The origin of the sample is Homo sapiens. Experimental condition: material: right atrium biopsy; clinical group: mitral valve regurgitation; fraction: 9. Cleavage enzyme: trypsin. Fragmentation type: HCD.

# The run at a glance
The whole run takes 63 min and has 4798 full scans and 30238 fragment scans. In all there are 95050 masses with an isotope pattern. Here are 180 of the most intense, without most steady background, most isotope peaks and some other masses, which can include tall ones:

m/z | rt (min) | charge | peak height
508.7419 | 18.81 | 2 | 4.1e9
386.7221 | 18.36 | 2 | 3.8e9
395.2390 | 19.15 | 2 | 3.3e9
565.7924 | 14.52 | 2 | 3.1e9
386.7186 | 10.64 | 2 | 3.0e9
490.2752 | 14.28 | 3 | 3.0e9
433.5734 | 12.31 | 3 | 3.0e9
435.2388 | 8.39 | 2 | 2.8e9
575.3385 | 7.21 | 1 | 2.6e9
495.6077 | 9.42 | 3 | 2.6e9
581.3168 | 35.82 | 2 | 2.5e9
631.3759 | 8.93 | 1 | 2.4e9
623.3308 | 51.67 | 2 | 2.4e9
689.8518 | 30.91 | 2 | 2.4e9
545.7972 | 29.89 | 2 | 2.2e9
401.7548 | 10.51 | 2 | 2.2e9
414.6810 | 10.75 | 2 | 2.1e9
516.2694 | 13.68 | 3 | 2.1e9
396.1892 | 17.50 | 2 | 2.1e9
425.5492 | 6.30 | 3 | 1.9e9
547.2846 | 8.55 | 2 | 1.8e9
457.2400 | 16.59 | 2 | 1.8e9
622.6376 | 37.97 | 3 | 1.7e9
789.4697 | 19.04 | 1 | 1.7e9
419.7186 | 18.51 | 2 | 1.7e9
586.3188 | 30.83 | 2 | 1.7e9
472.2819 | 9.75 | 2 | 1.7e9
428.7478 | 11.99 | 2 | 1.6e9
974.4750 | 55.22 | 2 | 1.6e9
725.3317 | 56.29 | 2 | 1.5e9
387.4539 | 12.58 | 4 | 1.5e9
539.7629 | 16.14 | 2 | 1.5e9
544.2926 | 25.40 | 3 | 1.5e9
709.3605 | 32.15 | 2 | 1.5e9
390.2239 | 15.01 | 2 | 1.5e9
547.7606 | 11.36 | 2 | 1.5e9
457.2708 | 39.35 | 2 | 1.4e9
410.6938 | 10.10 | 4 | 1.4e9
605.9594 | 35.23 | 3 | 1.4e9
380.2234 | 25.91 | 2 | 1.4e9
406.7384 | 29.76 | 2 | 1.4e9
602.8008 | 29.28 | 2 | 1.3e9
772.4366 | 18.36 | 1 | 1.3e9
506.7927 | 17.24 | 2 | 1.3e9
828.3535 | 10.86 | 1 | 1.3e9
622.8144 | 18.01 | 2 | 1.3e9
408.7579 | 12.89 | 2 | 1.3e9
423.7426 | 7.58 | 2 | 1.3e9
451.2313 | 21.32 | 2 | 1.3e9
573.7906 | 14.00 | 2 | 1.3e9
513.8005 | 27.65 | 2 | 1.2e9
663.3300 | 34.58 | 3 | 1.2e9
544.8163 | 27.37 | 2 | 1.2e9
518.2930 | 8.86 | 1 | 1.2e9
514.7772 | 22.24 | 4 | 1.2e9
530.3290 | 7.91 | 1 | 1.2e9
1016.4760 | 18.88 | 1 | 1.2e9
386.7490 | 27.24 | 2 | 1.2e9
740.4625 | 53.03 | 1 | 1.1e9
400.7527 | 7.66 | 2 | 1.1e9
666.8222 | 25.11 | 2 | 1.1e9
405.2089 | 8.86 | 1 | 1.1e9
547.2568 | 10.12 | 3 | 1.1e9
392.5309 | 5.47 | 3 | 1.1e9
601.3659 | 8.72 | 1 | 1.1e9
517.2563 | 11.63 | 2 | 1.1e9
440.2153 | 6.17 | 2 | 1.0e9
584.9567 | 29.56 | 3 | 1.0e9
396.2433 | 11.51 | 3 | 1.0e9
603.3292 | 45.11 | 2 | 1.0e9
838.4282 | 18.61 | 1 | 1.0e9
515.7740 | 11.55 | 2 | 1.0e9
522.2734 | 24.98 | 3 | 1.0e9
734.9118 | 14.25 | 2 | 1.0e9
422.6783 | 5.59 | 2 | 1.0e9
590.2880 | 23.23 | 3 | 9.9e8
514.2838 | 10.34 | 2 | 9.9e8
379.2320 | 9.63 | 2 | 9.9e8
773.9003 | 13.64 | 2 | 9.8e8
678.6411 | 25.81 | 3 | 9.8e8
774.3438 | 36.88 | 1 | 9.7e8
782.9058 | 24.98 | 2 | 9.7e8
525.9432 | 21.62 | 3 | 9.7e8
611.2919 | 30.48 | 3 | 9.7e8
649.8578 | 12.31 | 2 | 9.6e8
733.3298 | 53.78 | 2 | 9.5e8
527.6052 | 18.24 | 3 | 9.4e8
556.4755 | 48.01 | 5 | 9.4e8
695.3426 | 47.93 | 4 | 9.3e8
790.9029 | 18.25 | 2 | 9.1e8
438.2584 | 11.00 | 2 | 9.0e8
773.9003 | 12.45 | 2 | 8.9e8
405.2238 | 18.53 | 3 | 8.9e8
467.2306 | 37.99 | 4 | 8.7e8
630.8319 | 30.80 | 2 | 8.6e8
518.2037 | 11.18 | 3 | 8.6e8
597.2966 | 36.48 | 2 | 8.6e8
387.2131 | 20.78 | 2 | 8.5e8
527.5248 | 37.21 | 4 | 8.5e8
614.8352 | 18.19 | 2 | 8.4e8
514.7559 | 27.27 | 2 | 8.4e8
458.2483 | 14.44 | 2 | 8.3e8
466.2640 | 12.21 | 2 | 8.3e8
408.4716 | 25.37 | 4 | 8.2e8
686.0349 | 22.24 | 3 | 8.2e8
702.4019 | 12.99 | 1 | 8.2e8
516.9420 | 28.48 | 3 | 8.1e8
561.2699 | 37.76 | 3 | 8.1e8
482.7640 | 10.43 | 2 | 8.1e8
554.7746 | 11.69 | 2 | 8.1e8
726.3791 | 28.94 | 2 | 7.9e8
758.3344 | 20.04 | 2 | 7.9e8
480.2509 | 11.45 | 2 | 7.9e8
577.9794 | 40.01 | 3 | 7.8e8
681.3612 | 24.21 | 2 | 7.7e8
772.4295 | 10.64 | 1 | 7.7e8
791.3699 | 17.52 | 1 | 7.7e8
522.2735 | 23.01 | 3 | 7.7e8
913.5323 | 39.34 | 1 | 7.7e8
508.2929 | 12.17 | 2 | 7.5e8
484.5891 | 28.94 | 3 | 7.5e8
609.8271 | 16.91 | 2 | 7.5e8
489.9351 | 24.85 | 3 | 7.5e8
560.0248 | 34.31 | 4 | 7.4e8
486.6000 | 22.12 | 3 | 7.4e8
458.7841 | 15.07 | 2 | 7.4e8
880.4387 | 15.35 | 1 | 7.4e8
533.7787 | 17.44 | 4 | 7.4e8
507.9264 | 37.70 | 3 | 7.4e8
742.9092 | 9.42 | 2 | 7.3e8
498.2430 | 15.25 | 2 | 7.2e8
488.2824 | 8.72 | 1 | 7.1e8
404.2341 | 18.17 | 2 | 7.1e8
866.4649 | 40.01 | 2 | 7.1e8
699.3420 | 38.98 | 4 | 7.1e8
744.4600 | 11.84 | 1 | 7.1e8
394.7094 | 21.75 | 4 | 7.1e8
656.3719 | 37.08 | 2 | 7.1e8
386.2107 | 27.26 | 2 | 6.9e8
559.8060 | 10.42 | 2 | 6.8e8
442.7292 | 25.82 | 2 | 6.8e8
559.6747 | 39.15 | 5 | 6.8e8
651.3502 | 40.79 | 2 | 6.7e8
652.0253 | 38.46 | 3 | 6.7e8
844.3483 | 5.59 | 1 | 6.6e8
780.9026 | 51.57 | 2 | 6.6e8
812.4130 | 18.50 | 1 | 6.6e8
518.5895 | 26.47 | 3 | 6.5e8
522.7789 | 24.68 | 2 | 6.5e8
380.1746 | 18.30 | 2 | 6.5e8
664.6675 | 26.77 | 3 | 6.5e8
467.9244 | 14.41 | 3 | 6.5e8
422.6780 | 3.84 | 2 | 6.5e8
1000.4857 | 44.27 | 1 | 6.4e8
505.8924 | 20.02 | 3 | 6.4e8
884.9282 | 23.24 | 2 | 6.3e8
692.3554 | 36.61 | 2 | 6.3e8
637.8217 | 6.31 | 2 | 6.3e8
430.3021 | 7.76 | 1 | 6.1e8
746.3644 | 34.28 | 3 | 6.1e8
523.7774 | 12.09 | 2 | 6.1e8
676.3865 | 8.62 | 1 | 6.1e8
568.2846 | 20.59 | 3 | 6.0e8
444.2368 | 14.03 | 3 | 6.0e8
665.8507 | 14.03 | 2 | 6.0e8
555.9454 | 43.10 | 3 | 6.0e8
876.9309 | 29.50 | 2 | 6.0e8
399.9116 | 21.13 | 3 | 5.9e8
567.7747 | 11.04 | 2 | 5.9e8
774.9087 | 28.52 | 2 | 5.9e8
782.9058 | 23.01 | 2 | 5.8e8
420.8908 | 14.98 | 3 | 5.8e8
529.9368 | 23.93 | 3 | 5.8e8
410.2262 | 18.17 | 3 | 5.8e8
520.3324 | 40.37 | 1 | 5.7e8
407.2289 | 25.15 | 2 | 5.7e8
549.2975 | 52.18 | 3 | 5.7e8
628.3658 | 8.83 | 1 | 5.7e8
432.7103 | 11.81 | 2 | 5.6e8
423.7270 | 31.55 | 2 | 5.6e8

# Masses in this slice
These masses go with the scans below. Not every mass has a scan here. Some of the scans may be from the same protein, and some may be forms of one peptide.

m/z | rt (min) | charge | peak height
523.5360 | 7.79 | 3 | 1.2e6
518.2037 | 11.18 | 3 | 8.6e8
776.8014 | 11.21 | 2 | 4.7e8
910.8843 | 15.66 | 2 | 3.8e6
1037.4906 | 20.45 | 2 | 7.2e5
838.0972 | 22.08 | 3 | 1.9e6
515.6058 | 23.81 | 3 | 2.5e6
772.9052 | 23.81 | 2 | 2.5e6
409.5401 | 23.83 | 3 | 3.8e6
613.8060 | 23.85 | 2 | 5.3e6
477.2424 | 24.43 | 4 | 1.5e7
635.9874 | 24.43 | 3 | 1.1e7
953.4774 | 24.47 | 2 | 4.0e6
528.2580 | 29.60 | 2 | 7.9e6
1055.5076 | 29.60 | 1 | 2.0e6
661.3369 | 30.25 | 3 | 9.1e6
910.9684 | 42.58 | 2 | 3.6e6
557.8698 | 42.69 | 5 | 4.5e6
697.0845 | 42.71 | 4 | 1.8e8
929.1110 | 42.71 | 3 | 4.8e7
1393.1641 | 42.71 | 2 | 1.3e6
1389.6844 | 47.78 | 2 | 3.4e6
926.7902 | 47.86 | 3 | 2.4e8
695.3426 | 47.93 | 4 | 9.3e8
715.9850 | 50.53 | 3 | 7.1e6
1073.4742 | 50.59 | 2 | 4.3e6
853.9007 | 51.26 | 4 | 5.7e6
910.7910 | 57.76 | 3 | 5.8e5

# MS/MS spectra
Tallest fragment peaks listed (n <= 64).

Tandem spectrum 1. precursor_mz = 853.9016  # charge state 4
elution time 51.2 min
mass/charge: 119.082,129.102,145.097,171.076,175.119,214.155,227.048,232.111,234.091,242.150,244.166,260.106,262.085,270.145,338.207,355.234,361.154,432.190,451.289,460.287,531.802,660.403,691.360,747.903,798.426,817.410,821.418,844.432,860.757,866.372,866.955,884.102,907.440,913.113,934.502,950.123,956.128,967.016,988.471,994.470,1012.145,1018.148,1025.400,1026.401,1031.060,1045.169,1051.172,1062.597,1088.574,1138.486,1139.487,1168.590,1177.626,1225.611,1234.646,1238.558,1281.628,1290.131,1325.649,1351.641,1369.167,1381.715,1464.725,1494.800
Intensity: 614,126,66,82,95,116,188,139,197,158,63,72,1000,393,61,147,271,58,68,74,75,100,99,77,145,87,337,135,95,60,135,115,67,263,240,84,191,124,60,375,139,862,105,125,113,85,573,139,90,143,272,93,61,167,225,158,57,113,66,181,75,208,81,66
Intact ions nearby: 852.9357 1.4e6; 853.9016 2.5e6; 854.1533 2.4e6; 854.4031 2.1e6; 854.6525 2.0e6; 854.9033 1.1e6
Matches: no confident match

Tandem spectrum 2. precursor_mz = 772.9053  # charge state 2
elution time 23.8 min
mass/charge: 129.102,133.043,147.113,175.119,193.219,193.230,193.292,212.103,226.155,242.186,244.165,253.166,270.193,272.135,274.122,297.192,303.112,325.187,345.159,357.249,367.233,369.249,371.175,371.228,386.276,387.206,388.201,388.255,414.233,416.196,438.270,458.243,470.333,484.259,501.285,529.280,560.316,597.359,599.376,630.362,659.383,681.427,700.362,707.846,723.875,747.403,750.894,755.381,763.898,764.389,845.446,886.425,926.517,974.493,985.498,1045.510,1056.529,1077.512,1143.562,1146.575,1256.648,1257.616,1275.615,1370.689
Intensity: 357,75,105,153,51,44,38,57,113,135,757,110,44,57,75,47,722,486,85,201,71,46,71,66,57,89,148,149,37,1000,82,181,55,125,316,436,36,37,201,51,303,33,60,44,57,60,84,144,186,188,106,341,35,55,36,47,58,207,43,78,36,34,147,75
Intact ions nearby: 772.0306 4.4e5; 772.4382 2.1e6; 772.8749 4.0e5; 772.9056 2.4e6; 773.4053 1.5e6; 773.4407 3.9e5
Matches:
1. LRETAEADVASLNR	confident, 99%
From: a variant or close relative of Tropomyosin alpha-1 chain (TPM1, P09493)
Marked peaks: [(175.119, "y1"), (560.316, "y5"), (659.383, "y6"), (845.446, "y8"), (974.493, "y9"), (1146.575, "y11"), (1275.615, "y12"), (270.193, "b2"), (700.362, "b6"), (886.425, "b8"), (985.498, "b9"), (1056.529, "b10"), (1143.562, "b11"), (1256.648, "b12"), (1370.689, "b13"), (272.135, "y2-NH3"), (1257.616, "y12-H2O"), (707.846, "y13-NH3²⁺"), (253.166, "b2-NH3"), (763.898, "precursor-H2O²⁺"), (764.389, "precursor-NH3²⁺"), (371.228, "int. VASL")]

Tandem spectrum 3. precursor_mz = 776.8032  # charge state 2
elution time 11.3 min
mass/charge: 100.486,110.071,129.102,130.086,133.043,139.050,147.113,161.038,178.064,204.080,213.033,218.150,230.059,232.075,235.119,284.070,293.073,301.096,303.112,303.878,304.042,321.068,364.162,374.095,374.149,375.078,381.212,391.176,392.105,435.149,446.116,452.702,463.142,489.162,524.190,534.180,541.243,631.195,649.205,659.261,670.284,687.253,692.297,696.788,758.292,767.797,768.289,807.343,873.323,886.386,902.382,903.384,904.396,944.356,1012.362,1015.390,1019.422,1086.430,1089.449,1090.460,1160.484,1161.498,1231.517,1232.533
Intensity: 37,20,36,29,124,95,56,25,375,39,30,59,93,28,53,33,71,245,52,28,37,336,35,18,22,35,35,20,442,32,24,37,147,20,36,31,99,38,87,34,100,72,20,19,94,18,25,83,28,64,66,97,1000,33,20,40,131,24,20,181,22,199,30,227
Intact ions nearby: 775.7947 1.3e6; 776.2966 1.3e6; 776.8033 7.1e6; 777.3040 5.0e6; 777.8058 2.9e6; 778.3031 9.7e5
Matches:
1. C(+57.02)C(+57.02)AAADPHEC(+57.02)YAK	confident, 99%
From: Albumin (ALB, P02768)
Marked peaks: [(147.113, "y1"), (218.150, "y2"), (381.212, "y3"), (541.243, "y4"), (670.284, "y5"), (807.343, "y6"), (904.396, "y7"), (452.702, "y7²⁺"), (1019.422, "y8"), (1090.460, "y9"), (1161.498, "y10"), (1232.533, "y11"), (696.788, "y12²⁺"), (321.068, "b2"), (392.105, "b3"), (463.142, "b4"), (534.180, "b5"), (649.205, "b6"), (1012.362, "b9"), (129.102, "y1-H2O"), (130.086, "y1-NH3"), (886.386, "y7-H2O"), (374.095, "b3-H2O"), (631.195, "b6-H2O"), (133.043, "a1"), (293.073, "a2"), (435.149, "a4"), (767.797, "precursor-H2O²⁺"), (768.289, "precursor-NH3²⁺"), (204.080, "int. C(+57.02)A-CO"), (232.075, "int. C(+57.02)A"), (235.119, "int. PH"), (303.112, "int. C(+57.02)AA"), (364.162, "int. PHE"), (374.149, "int. C(+57.02)AAA"), (524.190, "int. PHEC(+57.02)"), (687.253, "int. PHEC(+57.02)Y"), (758.292, "int. PHEC(+57.02)YA"), (110.071, "imm H")]

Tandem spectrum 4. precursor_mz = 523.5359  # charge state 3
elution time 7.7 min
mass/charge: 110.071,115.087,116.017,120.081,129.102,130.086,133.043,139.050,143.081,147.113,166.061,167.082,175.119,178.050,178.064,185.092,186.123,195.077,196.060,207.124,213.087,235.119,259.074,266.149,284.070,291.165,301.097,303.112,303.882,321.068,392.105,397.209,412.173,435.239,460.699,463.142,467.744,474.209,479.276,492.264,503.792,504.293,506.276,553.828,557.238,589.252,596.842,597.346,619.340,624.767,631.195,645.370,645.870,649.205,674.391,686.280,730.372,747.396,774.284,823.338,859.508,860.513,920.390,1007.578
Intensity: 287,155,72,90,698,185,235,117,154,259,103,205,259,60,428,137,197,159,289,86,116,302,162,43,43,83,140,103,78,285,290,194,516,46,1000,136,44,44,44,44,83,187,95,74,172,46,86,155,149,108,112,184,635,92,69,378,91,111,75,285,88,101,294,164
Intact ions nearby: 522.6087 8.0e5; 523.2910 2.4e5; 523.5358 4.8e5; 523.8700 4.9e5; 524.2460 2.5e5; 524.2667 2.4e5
Matches: no peptide assigned

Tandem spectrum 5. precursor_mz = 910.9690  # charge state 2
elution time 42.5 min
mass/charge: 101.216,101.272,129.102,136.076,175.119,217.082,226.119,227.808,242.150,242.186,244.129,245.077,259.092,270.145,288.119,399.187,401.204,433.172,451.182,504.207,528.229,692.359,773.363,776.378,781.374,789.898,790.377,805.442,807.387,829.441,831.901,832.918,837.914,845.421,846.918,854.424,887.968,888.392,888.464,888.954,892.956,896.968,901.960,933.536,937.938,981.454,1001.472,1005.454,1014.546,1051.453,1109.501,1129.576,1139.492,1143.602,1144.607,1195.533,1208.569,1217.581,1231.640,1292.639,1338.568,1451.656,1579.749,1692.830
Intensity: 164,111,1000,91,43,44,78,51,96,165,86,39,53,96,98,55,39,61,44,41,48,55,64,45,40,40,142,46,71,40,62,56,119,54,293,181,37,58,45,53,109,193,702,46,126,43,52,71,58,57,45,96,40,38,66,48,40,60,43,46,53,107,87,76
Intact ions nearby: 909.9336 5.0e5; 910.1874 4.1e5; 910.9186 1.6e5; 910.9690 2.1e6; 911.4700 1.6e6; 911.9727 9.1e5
Matches: no peptide assigned

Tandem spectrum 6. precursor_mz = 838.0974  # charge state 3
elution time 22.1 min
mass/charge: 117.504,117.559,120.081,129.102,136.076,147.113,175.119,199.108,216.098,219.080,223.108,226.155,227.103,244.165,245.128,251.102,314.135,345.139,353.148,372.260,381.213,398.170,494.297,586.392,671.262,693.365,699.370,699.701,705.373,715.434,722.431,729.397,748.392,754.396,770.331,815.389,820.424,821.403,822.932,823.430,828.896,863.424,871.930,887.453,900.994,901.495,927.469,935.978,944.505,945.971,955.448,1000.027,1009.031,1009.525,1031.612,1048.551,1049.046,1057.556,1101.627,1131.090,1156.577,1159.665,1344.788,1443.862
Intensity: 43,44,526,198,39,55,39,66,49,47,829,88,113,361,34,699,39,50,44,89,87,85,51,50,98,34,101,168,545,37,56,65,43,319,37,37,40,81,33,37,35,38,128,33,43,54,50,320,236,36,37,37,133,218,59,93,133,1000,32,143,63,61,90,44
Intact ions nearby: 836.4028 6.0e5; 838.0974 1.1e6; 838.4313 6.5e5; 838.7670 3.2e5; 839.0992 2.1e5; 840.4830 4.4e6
Matches:
1. SYFPESQNDVGKQSTKETLKPK isolated at M+1	confident, 99%
From: Ankyrin-3 (ANK3, Q12955)
Marked peaks: [(147.113, "y1"), (244.165, "y2"), (372.260, "y3"), (586.392, "y5"), (715.434, "y6"), (1031.612, "y9"), (1159.665, "y10"), (1344.788, "y12"), (1443.862, "y13"), (722.431, "y13²⁺"), (900.994, "y16²⁺"), (944.505, "y17²⁺"), (1009.031, "y18²⁺"), (1057.556, "y19²⁺"), (705.373, "y19³⁺"), (1131.090, "y20²⁺"), (754.396, "y20³⁺"), (251.102, "b2"), (398.170, "b3"), (129.102, "y1-H2O"), (226.155, "y2-H2O"), (1000.027, "y18-H2O²⁺"), (1048.551, "y19-H2O²⁺"), (1049.046, "y19-NH3²⁺"), (223.108, "a2"), (199.108, "int. PE-CO"), (216.098, "int. SQ"), (227.103, "int. PE"), (245.128, "int. FP"), (314.135, "int. PES"), (345.139, "int. ESQ"), (671.262, "int. PESQND"), (120.081, "imm F"), (136.076, "imm Y"), (901.495, "y16²⁺ 13C"), (1009.525, "y18²⁺ 13C")]

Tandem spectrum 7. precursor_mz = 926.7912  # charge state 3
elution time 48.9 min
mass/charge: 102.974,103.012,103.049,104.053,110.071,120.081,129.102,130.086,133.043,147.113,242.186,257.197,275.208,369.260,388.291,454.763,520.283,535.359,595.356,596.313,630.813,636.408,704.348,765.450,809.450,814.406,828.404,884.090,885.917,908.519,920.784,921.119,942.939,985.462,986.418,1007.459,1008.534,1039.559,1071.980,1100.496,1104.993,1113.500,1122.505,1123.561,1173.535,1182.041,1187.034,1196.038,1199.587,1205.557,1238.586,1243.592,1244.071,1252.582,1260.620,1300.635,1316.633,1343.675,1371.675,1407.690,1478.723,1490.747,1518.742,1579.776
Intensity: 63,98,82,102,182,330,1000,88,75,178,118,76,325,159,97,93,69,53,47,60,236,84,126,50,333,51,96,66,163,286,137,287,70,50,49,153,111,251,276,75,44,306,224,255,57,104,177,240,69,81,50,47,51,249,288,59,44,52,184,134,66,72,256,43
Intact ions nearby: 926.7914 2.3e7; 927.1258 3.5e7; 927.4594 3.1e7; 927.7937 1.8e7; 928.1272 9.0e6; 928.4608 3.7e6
Matches:
1. LVRPEVDVMC(+57.02)TAFHDNEETFLKK	confident, 99%
From: Albumin (ALB, P02768)
Marked peaks: [(147.113, "y1"), (275.208, "y2"), (388.291, "y3"), (535.359, "y4"), (636.408, "y5"), (765.450, "y6"), (1008.534, "y8"), (1123.561, "y9"), (1260.620, "y10"), (630.813, "y10²⁺"), (1407.690, "y11"), (704.348, "y11²⁺"), (1478.723, "y12"), (1579.776, "y13"), (985.462, "y16²⁺"), (1205.557, "y20²⁺"), (369.260, "b3"), (595.356, "b5"), (809.450, "b7"), (908.519, "b8"), (454.763, "b8²⁺"), (1039.559, "b9"), (520.283, "b9²⁺"), (1199.587, "b10"), (1300.635, "b11"), (1371.675, "b12"), (1518.742, "b13"), (828.404, "b14²⁺"), (885.917, "b15²⁺"), (942.939, "b16²⁺"), (1007.459, "b17²⁺"), (1071.980, "b18²⁺"), (1122.505, "b19²⁺"), (1196.038, "b20²⁺"), (1252.582, "b21²⁺"), (1316.633, "b22²⁺"), (129.102, "y1-H2O"), (130.086, "y1-NH3"), (257.197, "y2-H2O"), (1243.592, "y10-NH3"), (1113.500, "b19-H2O²⁺"), (1187.034, "b20-H2O²⁺"), (1244.071, "b21-NH3²⁺"), (1343.675, "a12"), (1490.747, "a13"), (920.784, "precursor-H2O³⁺"), (921.119, "precursor-NH3³⁺"), (242.186, "int. LK"), (104.053, "imm M"), (110.071, "imm H"), (120.081, "imm F"), (133.043, "imm C(cam)")]

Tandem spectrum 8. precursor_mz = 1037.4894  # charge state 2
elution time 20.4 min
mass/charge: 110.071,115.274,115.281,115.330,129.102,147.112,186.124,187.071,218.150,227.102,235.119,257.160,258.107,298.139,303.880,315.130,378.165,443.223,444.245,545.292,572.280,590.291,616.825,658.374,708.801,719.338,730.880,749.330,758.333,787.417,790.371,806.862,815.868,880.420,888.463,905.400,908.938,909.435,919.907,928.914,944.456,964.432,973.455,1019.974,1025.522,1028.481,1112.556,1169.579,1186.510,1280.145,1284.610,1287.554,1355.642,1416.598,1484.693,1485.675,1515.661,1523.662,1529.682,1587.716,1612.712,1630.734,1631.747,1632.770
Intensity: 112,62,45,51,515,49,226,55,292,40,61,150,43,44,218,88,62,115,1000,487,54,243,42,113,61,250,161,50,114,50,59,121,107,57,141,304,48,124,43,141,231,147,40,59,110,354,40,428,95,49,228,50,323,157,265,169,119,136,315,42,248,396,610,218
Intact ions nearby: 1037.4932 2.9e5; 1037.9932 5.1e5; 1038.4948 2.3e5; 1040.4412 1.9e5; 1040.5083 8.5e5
Matches:
1. GEAGKFEAN(+0.98)GSHTEITPEAK	confident, 99%
From: Ankyrin-3 (ANK3, Q12955)
Marked peaks: [(147.112, "y1"), (218.150, "y2"), (444.245, "y4"), (545.292, "y5"), (658.374, "y6"), (787.417, "y7"), (888.463, "y8"), (1025.522, "y9"), (1112.556, "y10"), (1169.579, "y11"), (1284.610, "y12"), (1355.642, "y13"), (1484.693, "y14"), (1631.747, "y15"), (880.420, "y16²⁺"), (908.938, "y17²⁺"), (944.456, "y18²⁺"), (187.071, "b2"), (258.107, "b3"), (315.130, "b4"), (443.223, "b5"), (590.291, "b6"), (719.338, "b7"), (790.371, "b8"), (905.400, "b9"), (1186.510, "b12"), (1287.554, "b13"), (1416.598, "b14"), (708.801, "b14²⁺"), (1529.682, "b15"), (1630.734, "b16"), (815.868, "b16²⁺"), (928.914, "b18²⁺"), (964.432, "b19²⁺"), (129.102, "y1-H2O"), (572.280, "b6-H2O"), (1612.712, "b16-H2O"), (806.862, "b16-H2O²⁺"), (919.907, "b18-H2O²⁺"), (1028.481, "precursor-H2O²⁺"), (186.124, "int. GK"), (227.102, "int. PE"), (257.160, "int. AGK"), (298.139, "int. PEA"), (110.071, "imm H")]

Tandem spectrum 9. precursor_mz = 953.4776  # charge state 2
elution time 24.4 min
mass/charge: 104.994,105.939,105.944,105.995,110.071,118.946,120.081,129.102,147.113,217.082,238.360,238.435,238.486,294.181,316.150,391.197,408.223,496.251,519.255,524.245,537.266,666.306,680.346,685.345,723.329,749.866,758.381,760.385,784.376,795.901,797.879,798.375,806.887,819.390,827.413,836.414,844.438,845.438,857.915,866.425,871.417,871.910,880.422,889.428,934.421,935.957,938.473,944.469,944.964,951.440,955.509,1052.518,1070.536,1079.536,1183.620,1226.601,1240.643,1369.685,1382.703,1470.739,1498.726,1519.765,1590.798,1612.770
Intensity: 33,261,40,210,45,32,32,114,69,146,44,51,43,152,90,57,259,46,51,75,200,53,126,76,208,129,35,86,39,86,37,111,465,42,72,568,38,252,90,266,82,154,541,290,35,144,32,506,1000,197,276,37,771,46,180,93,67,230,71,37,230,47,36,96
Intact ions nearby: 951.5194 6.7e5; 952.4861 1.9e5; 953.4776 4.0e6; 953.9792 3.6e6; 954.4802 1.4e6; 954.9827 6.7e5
Matches:
1. SEVAHRFKDLGEENFK	confident, 99%
From: Albumin (ALB, P02768)
Marked peaks: [(147.113, "y1"), (294.181, "y2"), (408.223, "y3"), (537.266, "y4"), (666.306, "y5"), (723.329, "y6"), (836.414, "y7"), (951.440, "y8"), (1079.536, "y9"), (1226.601, "y10"), (1382.703, "y11"), (1519.765, "y12"), (760.385, "y12²⁺"), (1590.798, "y13"), (795.901, "y13²⁺"), (845.438, "y14²⁺"), (217.082, "b2"), (316.150, "b3"), (524.245, "b5"), (680.346, "b6"), (827.413, "b7"), (955.509, "b8"), (1070.536, "b9"), (1183.620, "b10"), (1240.643, "b11"), (1369.685, "b12"), (685.345, "b12²⁺"), (1498.726, "b13"), (749.866, "b13²⁺"), (1612.770, "b14"), (806.887, "b14²⁺"), (880.422, "b15²⁺"), (129.102, "y1-H2O"), (391.197, "y3-NH3"), (519.255, "y4-H2O"), (819.390, "y7-NH3"), (934.421, "y8-NH3"), (1052.518, "b9-H2O"), (797.879, "b14-H2O²⁺"), (798.375, "b14-NH3²⁺"), (871.417, "b15-H2O²⁺"), (871.910, "b15-NH3²⁺"), (496.251, "a5"), (1470.739, "a13"), (944.469, "precursor-H2O²⁺"), (944.964, "precursor-NH3²⁺"), (110.071, "imm H"), (120.081, "imm F")]

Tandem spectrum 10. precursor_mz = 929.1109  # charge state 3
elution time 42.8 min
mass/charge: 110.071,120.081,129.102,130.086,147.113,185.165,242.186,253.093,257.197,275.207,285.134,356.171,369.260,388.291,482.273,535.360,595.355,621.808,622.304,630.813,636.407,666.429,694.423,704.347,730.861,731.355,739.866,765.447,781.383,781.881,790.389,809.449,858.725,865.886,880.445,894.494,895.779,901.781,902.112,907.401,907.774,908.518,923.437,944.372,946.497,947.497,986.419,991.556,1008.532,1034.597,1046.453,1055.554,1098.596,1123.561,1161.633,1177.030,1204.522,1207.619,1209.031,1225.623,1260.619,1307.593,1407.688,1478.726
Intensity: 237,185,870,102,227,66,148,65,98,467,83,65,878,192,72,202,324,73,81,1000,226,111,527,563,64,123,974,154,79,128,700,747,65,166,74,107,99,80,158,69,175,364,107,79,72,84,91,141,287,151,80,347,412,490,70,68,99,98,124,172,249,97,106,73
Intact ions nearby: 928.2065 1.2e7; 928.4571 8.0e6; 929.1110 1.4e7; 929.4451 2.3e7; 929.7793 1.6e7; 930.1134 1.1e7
Against scan 7, this peptide measures about 6.96 Da heavier. The peaks in common include scan 7's y6, y8, y9, y10, y10²⁺, y11, y11²⁺ and y12. Shifted by that mass, divided by the ion's charge: scan 7's b11 to 1307.593, y20²⁺ to 1209.031.
Matches:
1. LVRPEVDVM(+15.99)C(+47.98)TAFHDNEETFLKK	probable, 90%
From: Albumin (ALB, P02768)
Marked peaks: [(147.113, "y1"), (275.207, "y2"), (388.291, "y3"), (535.360, "y4"), (636.407, "y5"), (765.447, "y6"), (894.494, "y7"), (1008.532, "y8"), (1123.561, "y9"), (1260.619, "y10"), (630.813, "y10²⁺"), (1407.688, "y11"), (704.347, "y11²⁺"), (1478.726, "y12"), (739.866, "y12²⁺"), (790.389, "y13²⁺"), (865.886, "y14²⁺"), (1046.453, "y17²⁺"), (1209.031, "y20²⁺"), (369.260, "b3"), (595.355, "b5"), (694.423, "b6"), (809.449, "b7"), (908.518, "b8"), (1055.554, "b9"), (1307.593, "b11"), (129.102, "y1-H2O"), (130.086, "y1-NH3"), (257.197, "y2-H2O"), (621.808, "y10-H2O²⁺"), (622.304, "y10-NH3²⁺"), (730.861, "y12-H2O²⁺"), (731.355, "y12-NH3²⁺"), (781.383, "y13-H2O²⁺"), (781.881, "y13-NH3²⁺"), (1177.030, "y20-CH4SO²⁺"), (991.556, "b9-CH4SO"), (185.165, "a2"), (666.429, "a6"), (907.774, "precursor-CH4SO³⁺"), (923.437, "precursor-NH3³⁺"), (242.186, "int. LK"), (253.093, "int. HD"), (285.134, "int. FH"), (356.171, "int. AFH"), (482.273, "int. VRPE"), (110.071, "imm H"), (120.081, "imm F")]

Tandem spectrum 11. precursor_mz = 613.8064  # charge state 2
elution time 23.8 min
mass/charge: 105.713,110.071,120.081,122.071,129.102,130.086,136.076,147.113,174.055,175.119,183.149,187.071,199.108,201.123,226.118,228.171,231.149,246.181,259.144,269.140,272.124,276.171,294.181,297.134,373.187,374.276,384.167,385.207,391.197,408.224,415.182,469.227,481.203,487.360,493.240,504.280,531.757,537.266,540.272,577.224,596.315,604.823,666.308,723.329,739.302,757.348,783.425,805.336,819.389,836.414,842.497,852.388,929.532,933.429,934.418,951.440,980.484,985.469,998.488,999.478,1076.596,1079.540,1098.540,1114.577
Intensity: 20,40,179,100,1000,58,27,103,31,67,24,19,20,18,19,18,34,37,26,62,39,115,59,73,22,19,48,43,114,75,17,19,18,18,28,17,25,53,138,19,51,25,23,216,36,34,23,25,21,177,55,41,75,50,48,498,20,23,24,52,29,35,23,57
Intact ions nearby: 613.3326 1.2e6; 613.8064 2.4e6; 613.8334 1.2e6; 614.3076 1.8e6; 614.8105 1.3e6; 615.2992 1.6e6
Relative to scan 9, the neutral mass is about 679.34 Da lighter. Recurring here: scan 9's y2, y3, y4, y5, y6, y7, y8 and y9. Shifted by that mass: scan 9's b8 to 276.171 (b2 here), b9 to 391.197 (b3 here), b10 to 504.280 (b4 here), b13 to 819.389 (b7 here), b14 to 933.429 (b8 here).
Matches:
1. FKDLGEENFK	confident, 99%
From: Albumin (ALB, P02768)
Marked peaks: [(147.113, "y1"), (294.181, "y2"), (408.224, "y3"), (537.266, "y4"), (666.308, "y5"), (723.329, "y6"), (836.414, "y7"), (951.440, "y8"), (1079.540, "y9"), (540.272, "y9²⁺"), (276.171, "b2"), (391.197, "b3"), (504.280, "b4"), (819.389, "b7"), (933.429, "b8"), (129.102, "y1-H2O"), (130.086, "y1-NH3"), (934.418, "y8-NH3"), (259.144, "b2-NH3"), (373.187, "b3-H2O"), (187.071, "int. GE"), (415.182, "int. DLGE"), (120.081, "imm F")]

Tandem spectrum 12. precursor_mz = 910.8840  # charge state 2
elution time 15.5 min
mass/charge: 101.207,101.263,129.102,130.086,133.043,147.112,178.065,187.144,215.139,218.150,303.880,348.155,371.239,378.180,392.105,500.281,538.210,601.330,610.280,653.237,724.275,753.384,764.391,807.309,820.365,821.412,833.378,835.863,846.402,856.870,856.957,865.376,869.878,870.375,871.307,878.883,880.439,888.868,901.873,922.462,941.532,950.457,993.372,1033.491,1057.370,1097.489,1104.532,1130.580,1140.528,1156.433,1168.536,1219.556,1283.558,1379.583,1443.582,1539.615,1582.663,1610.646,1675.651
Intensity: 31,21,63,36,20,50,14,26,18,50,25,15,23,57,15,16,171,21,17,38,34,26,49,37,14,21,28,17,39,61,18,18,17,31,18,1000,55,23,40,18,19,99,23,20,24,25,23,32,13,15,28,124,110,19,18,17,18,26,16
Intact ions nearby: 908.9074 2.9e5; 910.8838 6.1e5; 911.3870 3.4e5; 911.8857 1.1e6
Matches:
1. TLRETYGEM(+15.99)ADC(+57.02)C(+57.02)AK	confident, 99%
From: Albumin (ALB, P02768)
Marked peaks: [(147.112, "y1"), (218.150, "y2"), (378.180, "y3"), (538.210, "y4"), (653.237, "y5"), (724.275, "y6"), (871.307, "y7"), (1057.370, "y9"), (215.139, "b2"), (371.239, "b3"), (500.281, "b4"), (601.330, "b5"), (764.391, "b6"), (821.412, "b7"), (950.457, "b8"), (1097.489, "b9"), (1168.536, "b10"), (1283.558, "b11"), (1443.582, "b12"), (129.102, "y1-H2O"), (130.086, "y1-NH3"), (807.309, "y7-CH4SO"), (993.372, "y9-CH4SO"), (1156.433, "y10-CH4SO"), (1033.491, "b9-CH4SO"), (1104.532, "b10-CH4SO"), (1219.556, "b11-CH4SO"), (1379.583, "b12-CH4SO"), (1539.615, "b13-CH4SO"), (1610.646, "b14-CH4SO"), (187.144, "a2"), (922.462, "a8"), (1140.528, "a10"), (878.883, "precursor-CH4SO²⁺"), (901.873, "precursor-H2O²⁺"), (392.105, "int. C(+57.02)C(+57.02)A"), (133.043, "imm C(cam)")]

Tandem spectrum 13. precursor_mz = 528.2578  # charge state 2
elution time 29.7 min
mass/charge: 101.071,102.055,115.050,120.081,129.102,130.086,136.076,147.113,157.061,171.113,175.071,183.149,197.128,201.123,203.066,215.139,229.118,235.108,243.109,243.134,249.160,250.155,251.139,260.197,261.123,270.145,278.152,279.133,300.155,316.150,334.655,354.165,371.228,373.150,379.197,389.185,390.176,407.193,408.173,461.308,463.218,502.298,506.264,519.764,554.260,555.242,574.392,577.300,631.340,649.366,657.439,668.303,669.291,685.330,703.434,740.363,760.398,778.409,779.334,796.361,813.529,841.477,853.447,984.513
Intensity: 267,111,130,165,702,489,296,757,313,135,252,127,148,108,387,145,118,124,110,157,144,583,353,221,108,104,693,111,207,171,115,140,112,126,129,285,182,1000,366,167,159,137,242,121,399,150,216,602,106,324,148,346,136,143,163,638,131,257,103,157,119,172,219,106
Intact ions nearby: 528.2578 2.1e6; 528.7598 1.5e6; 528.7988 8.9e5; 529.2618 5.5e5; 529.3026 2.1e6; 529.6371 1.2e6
Matches:
1. SDLYAVEMK	confident, 99%
From: Omega-amidase NIT2 (NIT2, Q9NQR4)
Marked peaks: [(147.113, "y1"), (278.152, "y2"), (407.193, "y3"), (506.264, "y4"), (577.300, "y5"), (740.363, "y6"), (853.447, "y7"), (203.066, "b2"), (316.150, "b3"), (129.102, "y1-H2O"), (130.086, "y1-NH3"), (261.123, "y2-NH3"), (389.185, "y3-H2O"), (175.071, "a2"), (171.113, "int. AV"), (201.123, "int. DL-CO"), (229.118, "int. DL"), (235.108, "int. YA"), (300.155, "int. AVE"), (463.218, "int. DLYA"), (102.055, "imm E"), (136.076, "imm Y")]

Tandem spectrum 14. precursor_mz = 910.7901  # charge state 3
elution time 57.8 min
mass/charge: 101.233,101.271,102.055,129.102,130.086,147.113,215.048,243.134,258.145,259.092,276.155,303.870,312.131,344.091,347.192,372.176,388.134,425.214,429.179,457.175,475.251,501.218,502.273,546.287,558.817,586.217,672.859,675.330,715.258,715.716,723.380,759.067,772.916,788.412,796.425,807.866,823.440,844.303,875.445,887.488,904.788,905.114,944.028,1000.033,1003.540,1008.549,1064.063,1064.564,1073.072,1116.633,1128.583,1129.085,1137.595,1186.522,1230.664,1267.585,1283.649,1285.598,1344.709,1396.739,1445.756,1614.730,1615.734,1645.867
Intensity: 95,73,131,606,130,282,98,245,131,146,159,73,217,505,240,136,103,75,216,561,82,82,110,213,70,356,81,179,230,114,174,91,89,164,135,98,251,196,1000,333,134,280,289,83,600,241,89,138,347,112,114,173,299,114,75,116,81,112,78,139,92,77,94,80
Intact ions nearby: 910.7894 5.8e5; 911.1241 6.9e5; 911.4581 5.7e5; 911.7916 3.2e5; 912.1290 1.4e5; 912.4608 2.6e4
Matches:
1. C(+39.99)AELEEELKTVTNNLKSLEAQAEK	likely, 75%
From: Tropomyosin alpha-1 chain (TPM1, P09493), if the peptide is right
Marked peaks: [(147.113, "y1"), (276.155, "y2"), (347.192, "y3"), (475.251, "y4"), (546.287, "y5"), (675.330, "y6"), (788.412, "y7"), (875.445, "y8"), (1003.540, "y9"), (502.273, "y9²⁺"), (1116.633, "y10"), (558.817, "y10²⁺"), (1230.664, "y11"), (1344.709, "y12"), (672.859, "y12²⁺"), (1445.756, "y13"), (723.380, "y13²⁺"), (772.916, "y14²⁺"), (1645.867, "y15"), (823.440, "y15²⁺"), (887.488, "y16²⁺"), (944.028, "y17²⁺"), (1008.549, "y18²⁺"), (1073.072, "y19²⁺"), (1137.595, "y20²⁺"), (796.425, "y21³⁺"), (215.048, "b2"), (344.091, "b3"), (457.175, "b4"), (586.217, "b5"), (715.258, "b6"), (844.303, "b7"), (1186.522, "b10"), (1285.598, "b11"), (1614.730, "b14"), (807.866, "b14²⁺"), (129.102, "y1-H2O"), (130.086, "y1-NH3"), (258.145, "y2-H2O"), (1000.033, "y18-NH3²⁺"), (1064.063, "y19-H2O²⁺"), (1064.564, "y19-NH3²⁺"), (1128.583, "y20-H2O²⁺"), (1129.085, "y20-NH3²⁺"), (1267.585, "b11-H2O"), (429.179, "a4"), (904.788, "precursor-H2O³⁺"), (905.114, "precursor-NH3³⁺"), (243.134, "int. EL"), (259.092, "int. EE"), (372.176, "int. ELE"), (388.134, "int. EEE"), (501.218, "int. ELEE"), (102.055, "imm E"), (1615.734, "b14 13C")]

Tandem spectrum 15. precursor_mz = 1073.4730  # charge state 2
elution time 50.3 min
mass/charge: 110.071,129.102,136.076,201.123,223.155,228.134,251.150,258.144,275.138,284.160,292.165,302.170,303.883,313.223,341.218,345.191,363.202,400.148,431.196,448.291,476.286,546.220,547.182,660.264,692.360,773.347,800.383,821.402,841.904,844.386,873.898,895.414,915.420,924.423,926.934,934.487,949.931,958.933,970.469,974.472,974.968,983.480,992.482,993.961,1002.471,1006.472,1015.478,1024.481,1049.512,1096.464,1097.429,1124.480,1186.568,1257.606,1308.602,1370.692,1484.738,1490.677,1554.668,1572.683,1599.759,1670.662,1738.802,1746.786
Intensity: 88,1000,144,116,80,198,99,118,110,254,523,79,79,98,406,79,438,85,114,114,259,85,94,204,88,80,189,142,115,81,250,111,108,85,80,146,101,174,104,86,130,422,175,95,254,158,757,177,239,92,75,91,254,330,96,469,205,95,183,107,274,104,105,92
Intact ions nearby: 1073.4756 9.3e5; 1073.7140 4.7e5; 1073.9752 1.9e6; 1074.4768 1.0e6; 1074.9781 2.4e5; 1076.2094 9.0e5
Matches:
1. YKAISEELDHALNDM(+15.99)TS(+79.97)I	probable, 85%
2. YKAISEELDHALNDM(+15.99)T(+79.97)SI	unlikely, 10%
These differ only in where the modification sits.
From: Tropomyosin alpha-1 chain (TPM1, P09493) (or a close relative)
Marked peaks, taking the likeliest candidate: [(400.148, "y3"), (547.182, "y4"), (1097.429, "y9"), (1670.662, "y14"), (292.165, "b2"), (363.202, "b3"), (476.286, "b4"), (692.360, "b6"), (821.402, "b7"), (934.487, "b8"), (1049.512, "b9"), (1186.568, "b10"), (1257.606, "b11"), (1370.692, "b12"), (1484.738, "b13"), (1599.759, "b14"), (800.383, "b14²⁺"), (1746.786, "b15"), (873.898, "b15²⁺"), (924.423, "b16²⁺"), (201.123, "y2-H3PO4"), (302.170, "y3-H3PO4"), (1572.683, "y14-H3PO4"), (275.138, "b2-NH3"), (345.191, "b3-H2O"), (915.420, "b16-H2O²⁺"), (958.933, "b17-H3PO4²⁺"), (448.291, "a4"), (1024.481, "precursor-H3PO4²⁺"), (228.134, "int. LN"), (313.223, "int. KAI"), (110.071, "imm H"), (136.076, "imm Y")]

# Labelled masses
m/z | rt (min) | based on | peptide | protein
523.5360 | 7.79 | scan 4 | unlabelled | -
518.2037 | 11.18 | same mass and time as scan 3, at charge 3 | C(+57.02)C(+57.02)AAADPHEC(+57.02)YAK | ALB
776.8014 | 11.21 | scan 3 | C(+57.02)C(+57.02)AAADPHEC(+57.02)YAK | ALB
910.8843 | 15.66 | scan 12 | TLRETYGEM(+15.99)ADC(+57.02)C(+57.02)AK | ALB
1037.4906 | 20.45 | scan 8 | GEAGKFEAN(+0.98)GSHTEITPEAK | ANK3
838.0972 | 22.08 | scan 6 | SYFPESQNDVGKQSTKETLKPK isolated at M+1 | ANK3
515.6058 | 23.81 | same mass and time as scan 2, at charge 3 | LRETAEADVASLNR | a variant or close relative of TPM1
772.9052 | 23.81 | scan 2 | LRETAEADVASLNR | a variant or close relative of TPM1
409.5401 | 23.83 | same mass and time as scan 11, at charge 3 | FKDLGEENFK | ALB
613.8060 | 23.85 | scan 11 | FKDLGEENFK | ALB
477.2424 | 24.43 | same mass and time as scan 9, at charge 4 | SEVAHRFKDLGEENFK | ALB
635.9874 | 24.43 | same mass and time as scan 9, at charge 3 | SEVAHRFKDLGEENFK | ALB
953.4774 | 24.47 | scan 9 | SEVAHRFKDLGEENFK | ALB
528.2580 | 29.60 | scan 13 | SDLYAVEMK | NIT2
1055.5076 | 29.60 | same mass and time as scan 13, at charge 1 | SDLYAVEMK | NIT2
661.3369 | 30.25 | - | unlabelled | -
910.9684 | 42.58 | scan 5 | unlabelled | -
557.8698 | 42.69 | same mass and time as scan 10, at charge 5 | LVRPEVDVM(+15.99)C(+47.98)TAFHDNEETFLKK | ALB
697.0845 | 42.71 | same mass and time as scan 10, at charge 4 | LVRPEVDVM(+15.99)C(+47.98)TAFHDNEETFLKK | ALB
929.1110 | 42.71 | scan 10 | LVRPEVDVM(+15.99)C(+47.98)TAFHDNEETFLKK | ALB
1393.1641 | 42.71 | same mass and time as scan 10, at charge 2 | LVRPEVDVM(+15.99)C(+47.98)TAFHDNEETFLKK | ALB
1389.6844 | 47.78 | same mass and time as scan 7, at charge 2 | LVRPEVDVMC(+57.02)TAFHDNEETFLKK | ALB
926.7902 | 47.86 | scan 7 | LVRPEVDVMC(+57.02)TAFHDNEETFLKK | ALB
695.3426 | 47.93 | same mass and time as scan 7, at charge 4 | LVRPEVDVMC(+57.02)TAFHDNEETFLKK | ALB
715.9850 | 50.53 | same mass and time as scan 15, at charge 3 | YKAISEELDHALNDM(+15.99)TS(+79.97)I (site uncertain) | TPM1 (or a close relative)
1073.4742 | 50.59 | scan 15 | YKAISEELDHALNDM(+15.99)TS(+79.97)I (site uncertain) | TPM1 (or a close relative)
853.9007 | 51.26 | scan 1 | unlabelled | -
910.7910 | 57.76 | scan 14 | C(+39.99)AELEEELKTVTNNLKSLEAQAEK (uncertain) | TPM1, if the peptide is right

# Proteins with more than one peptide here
- Scans 2 and 15: 2 peptides of Tropomyosin alpha-1 chain (TPM1, P09493) or of its close relatives. Scan 14 may belong here too.
- Scans 3, 7, 9, 10, 11 and 12: 5 peptides of Albumin (ALB, P02768). These scans cover residues 29-44, 103-117, 139-161 and 384-396 of its 609 residues.
- Scans 6 and 8: 2 peptides of Ankyrin-3 (ANK3, Q12955). These scans cover residues 4243-4262 and 4265-4286 of its 4377 residues.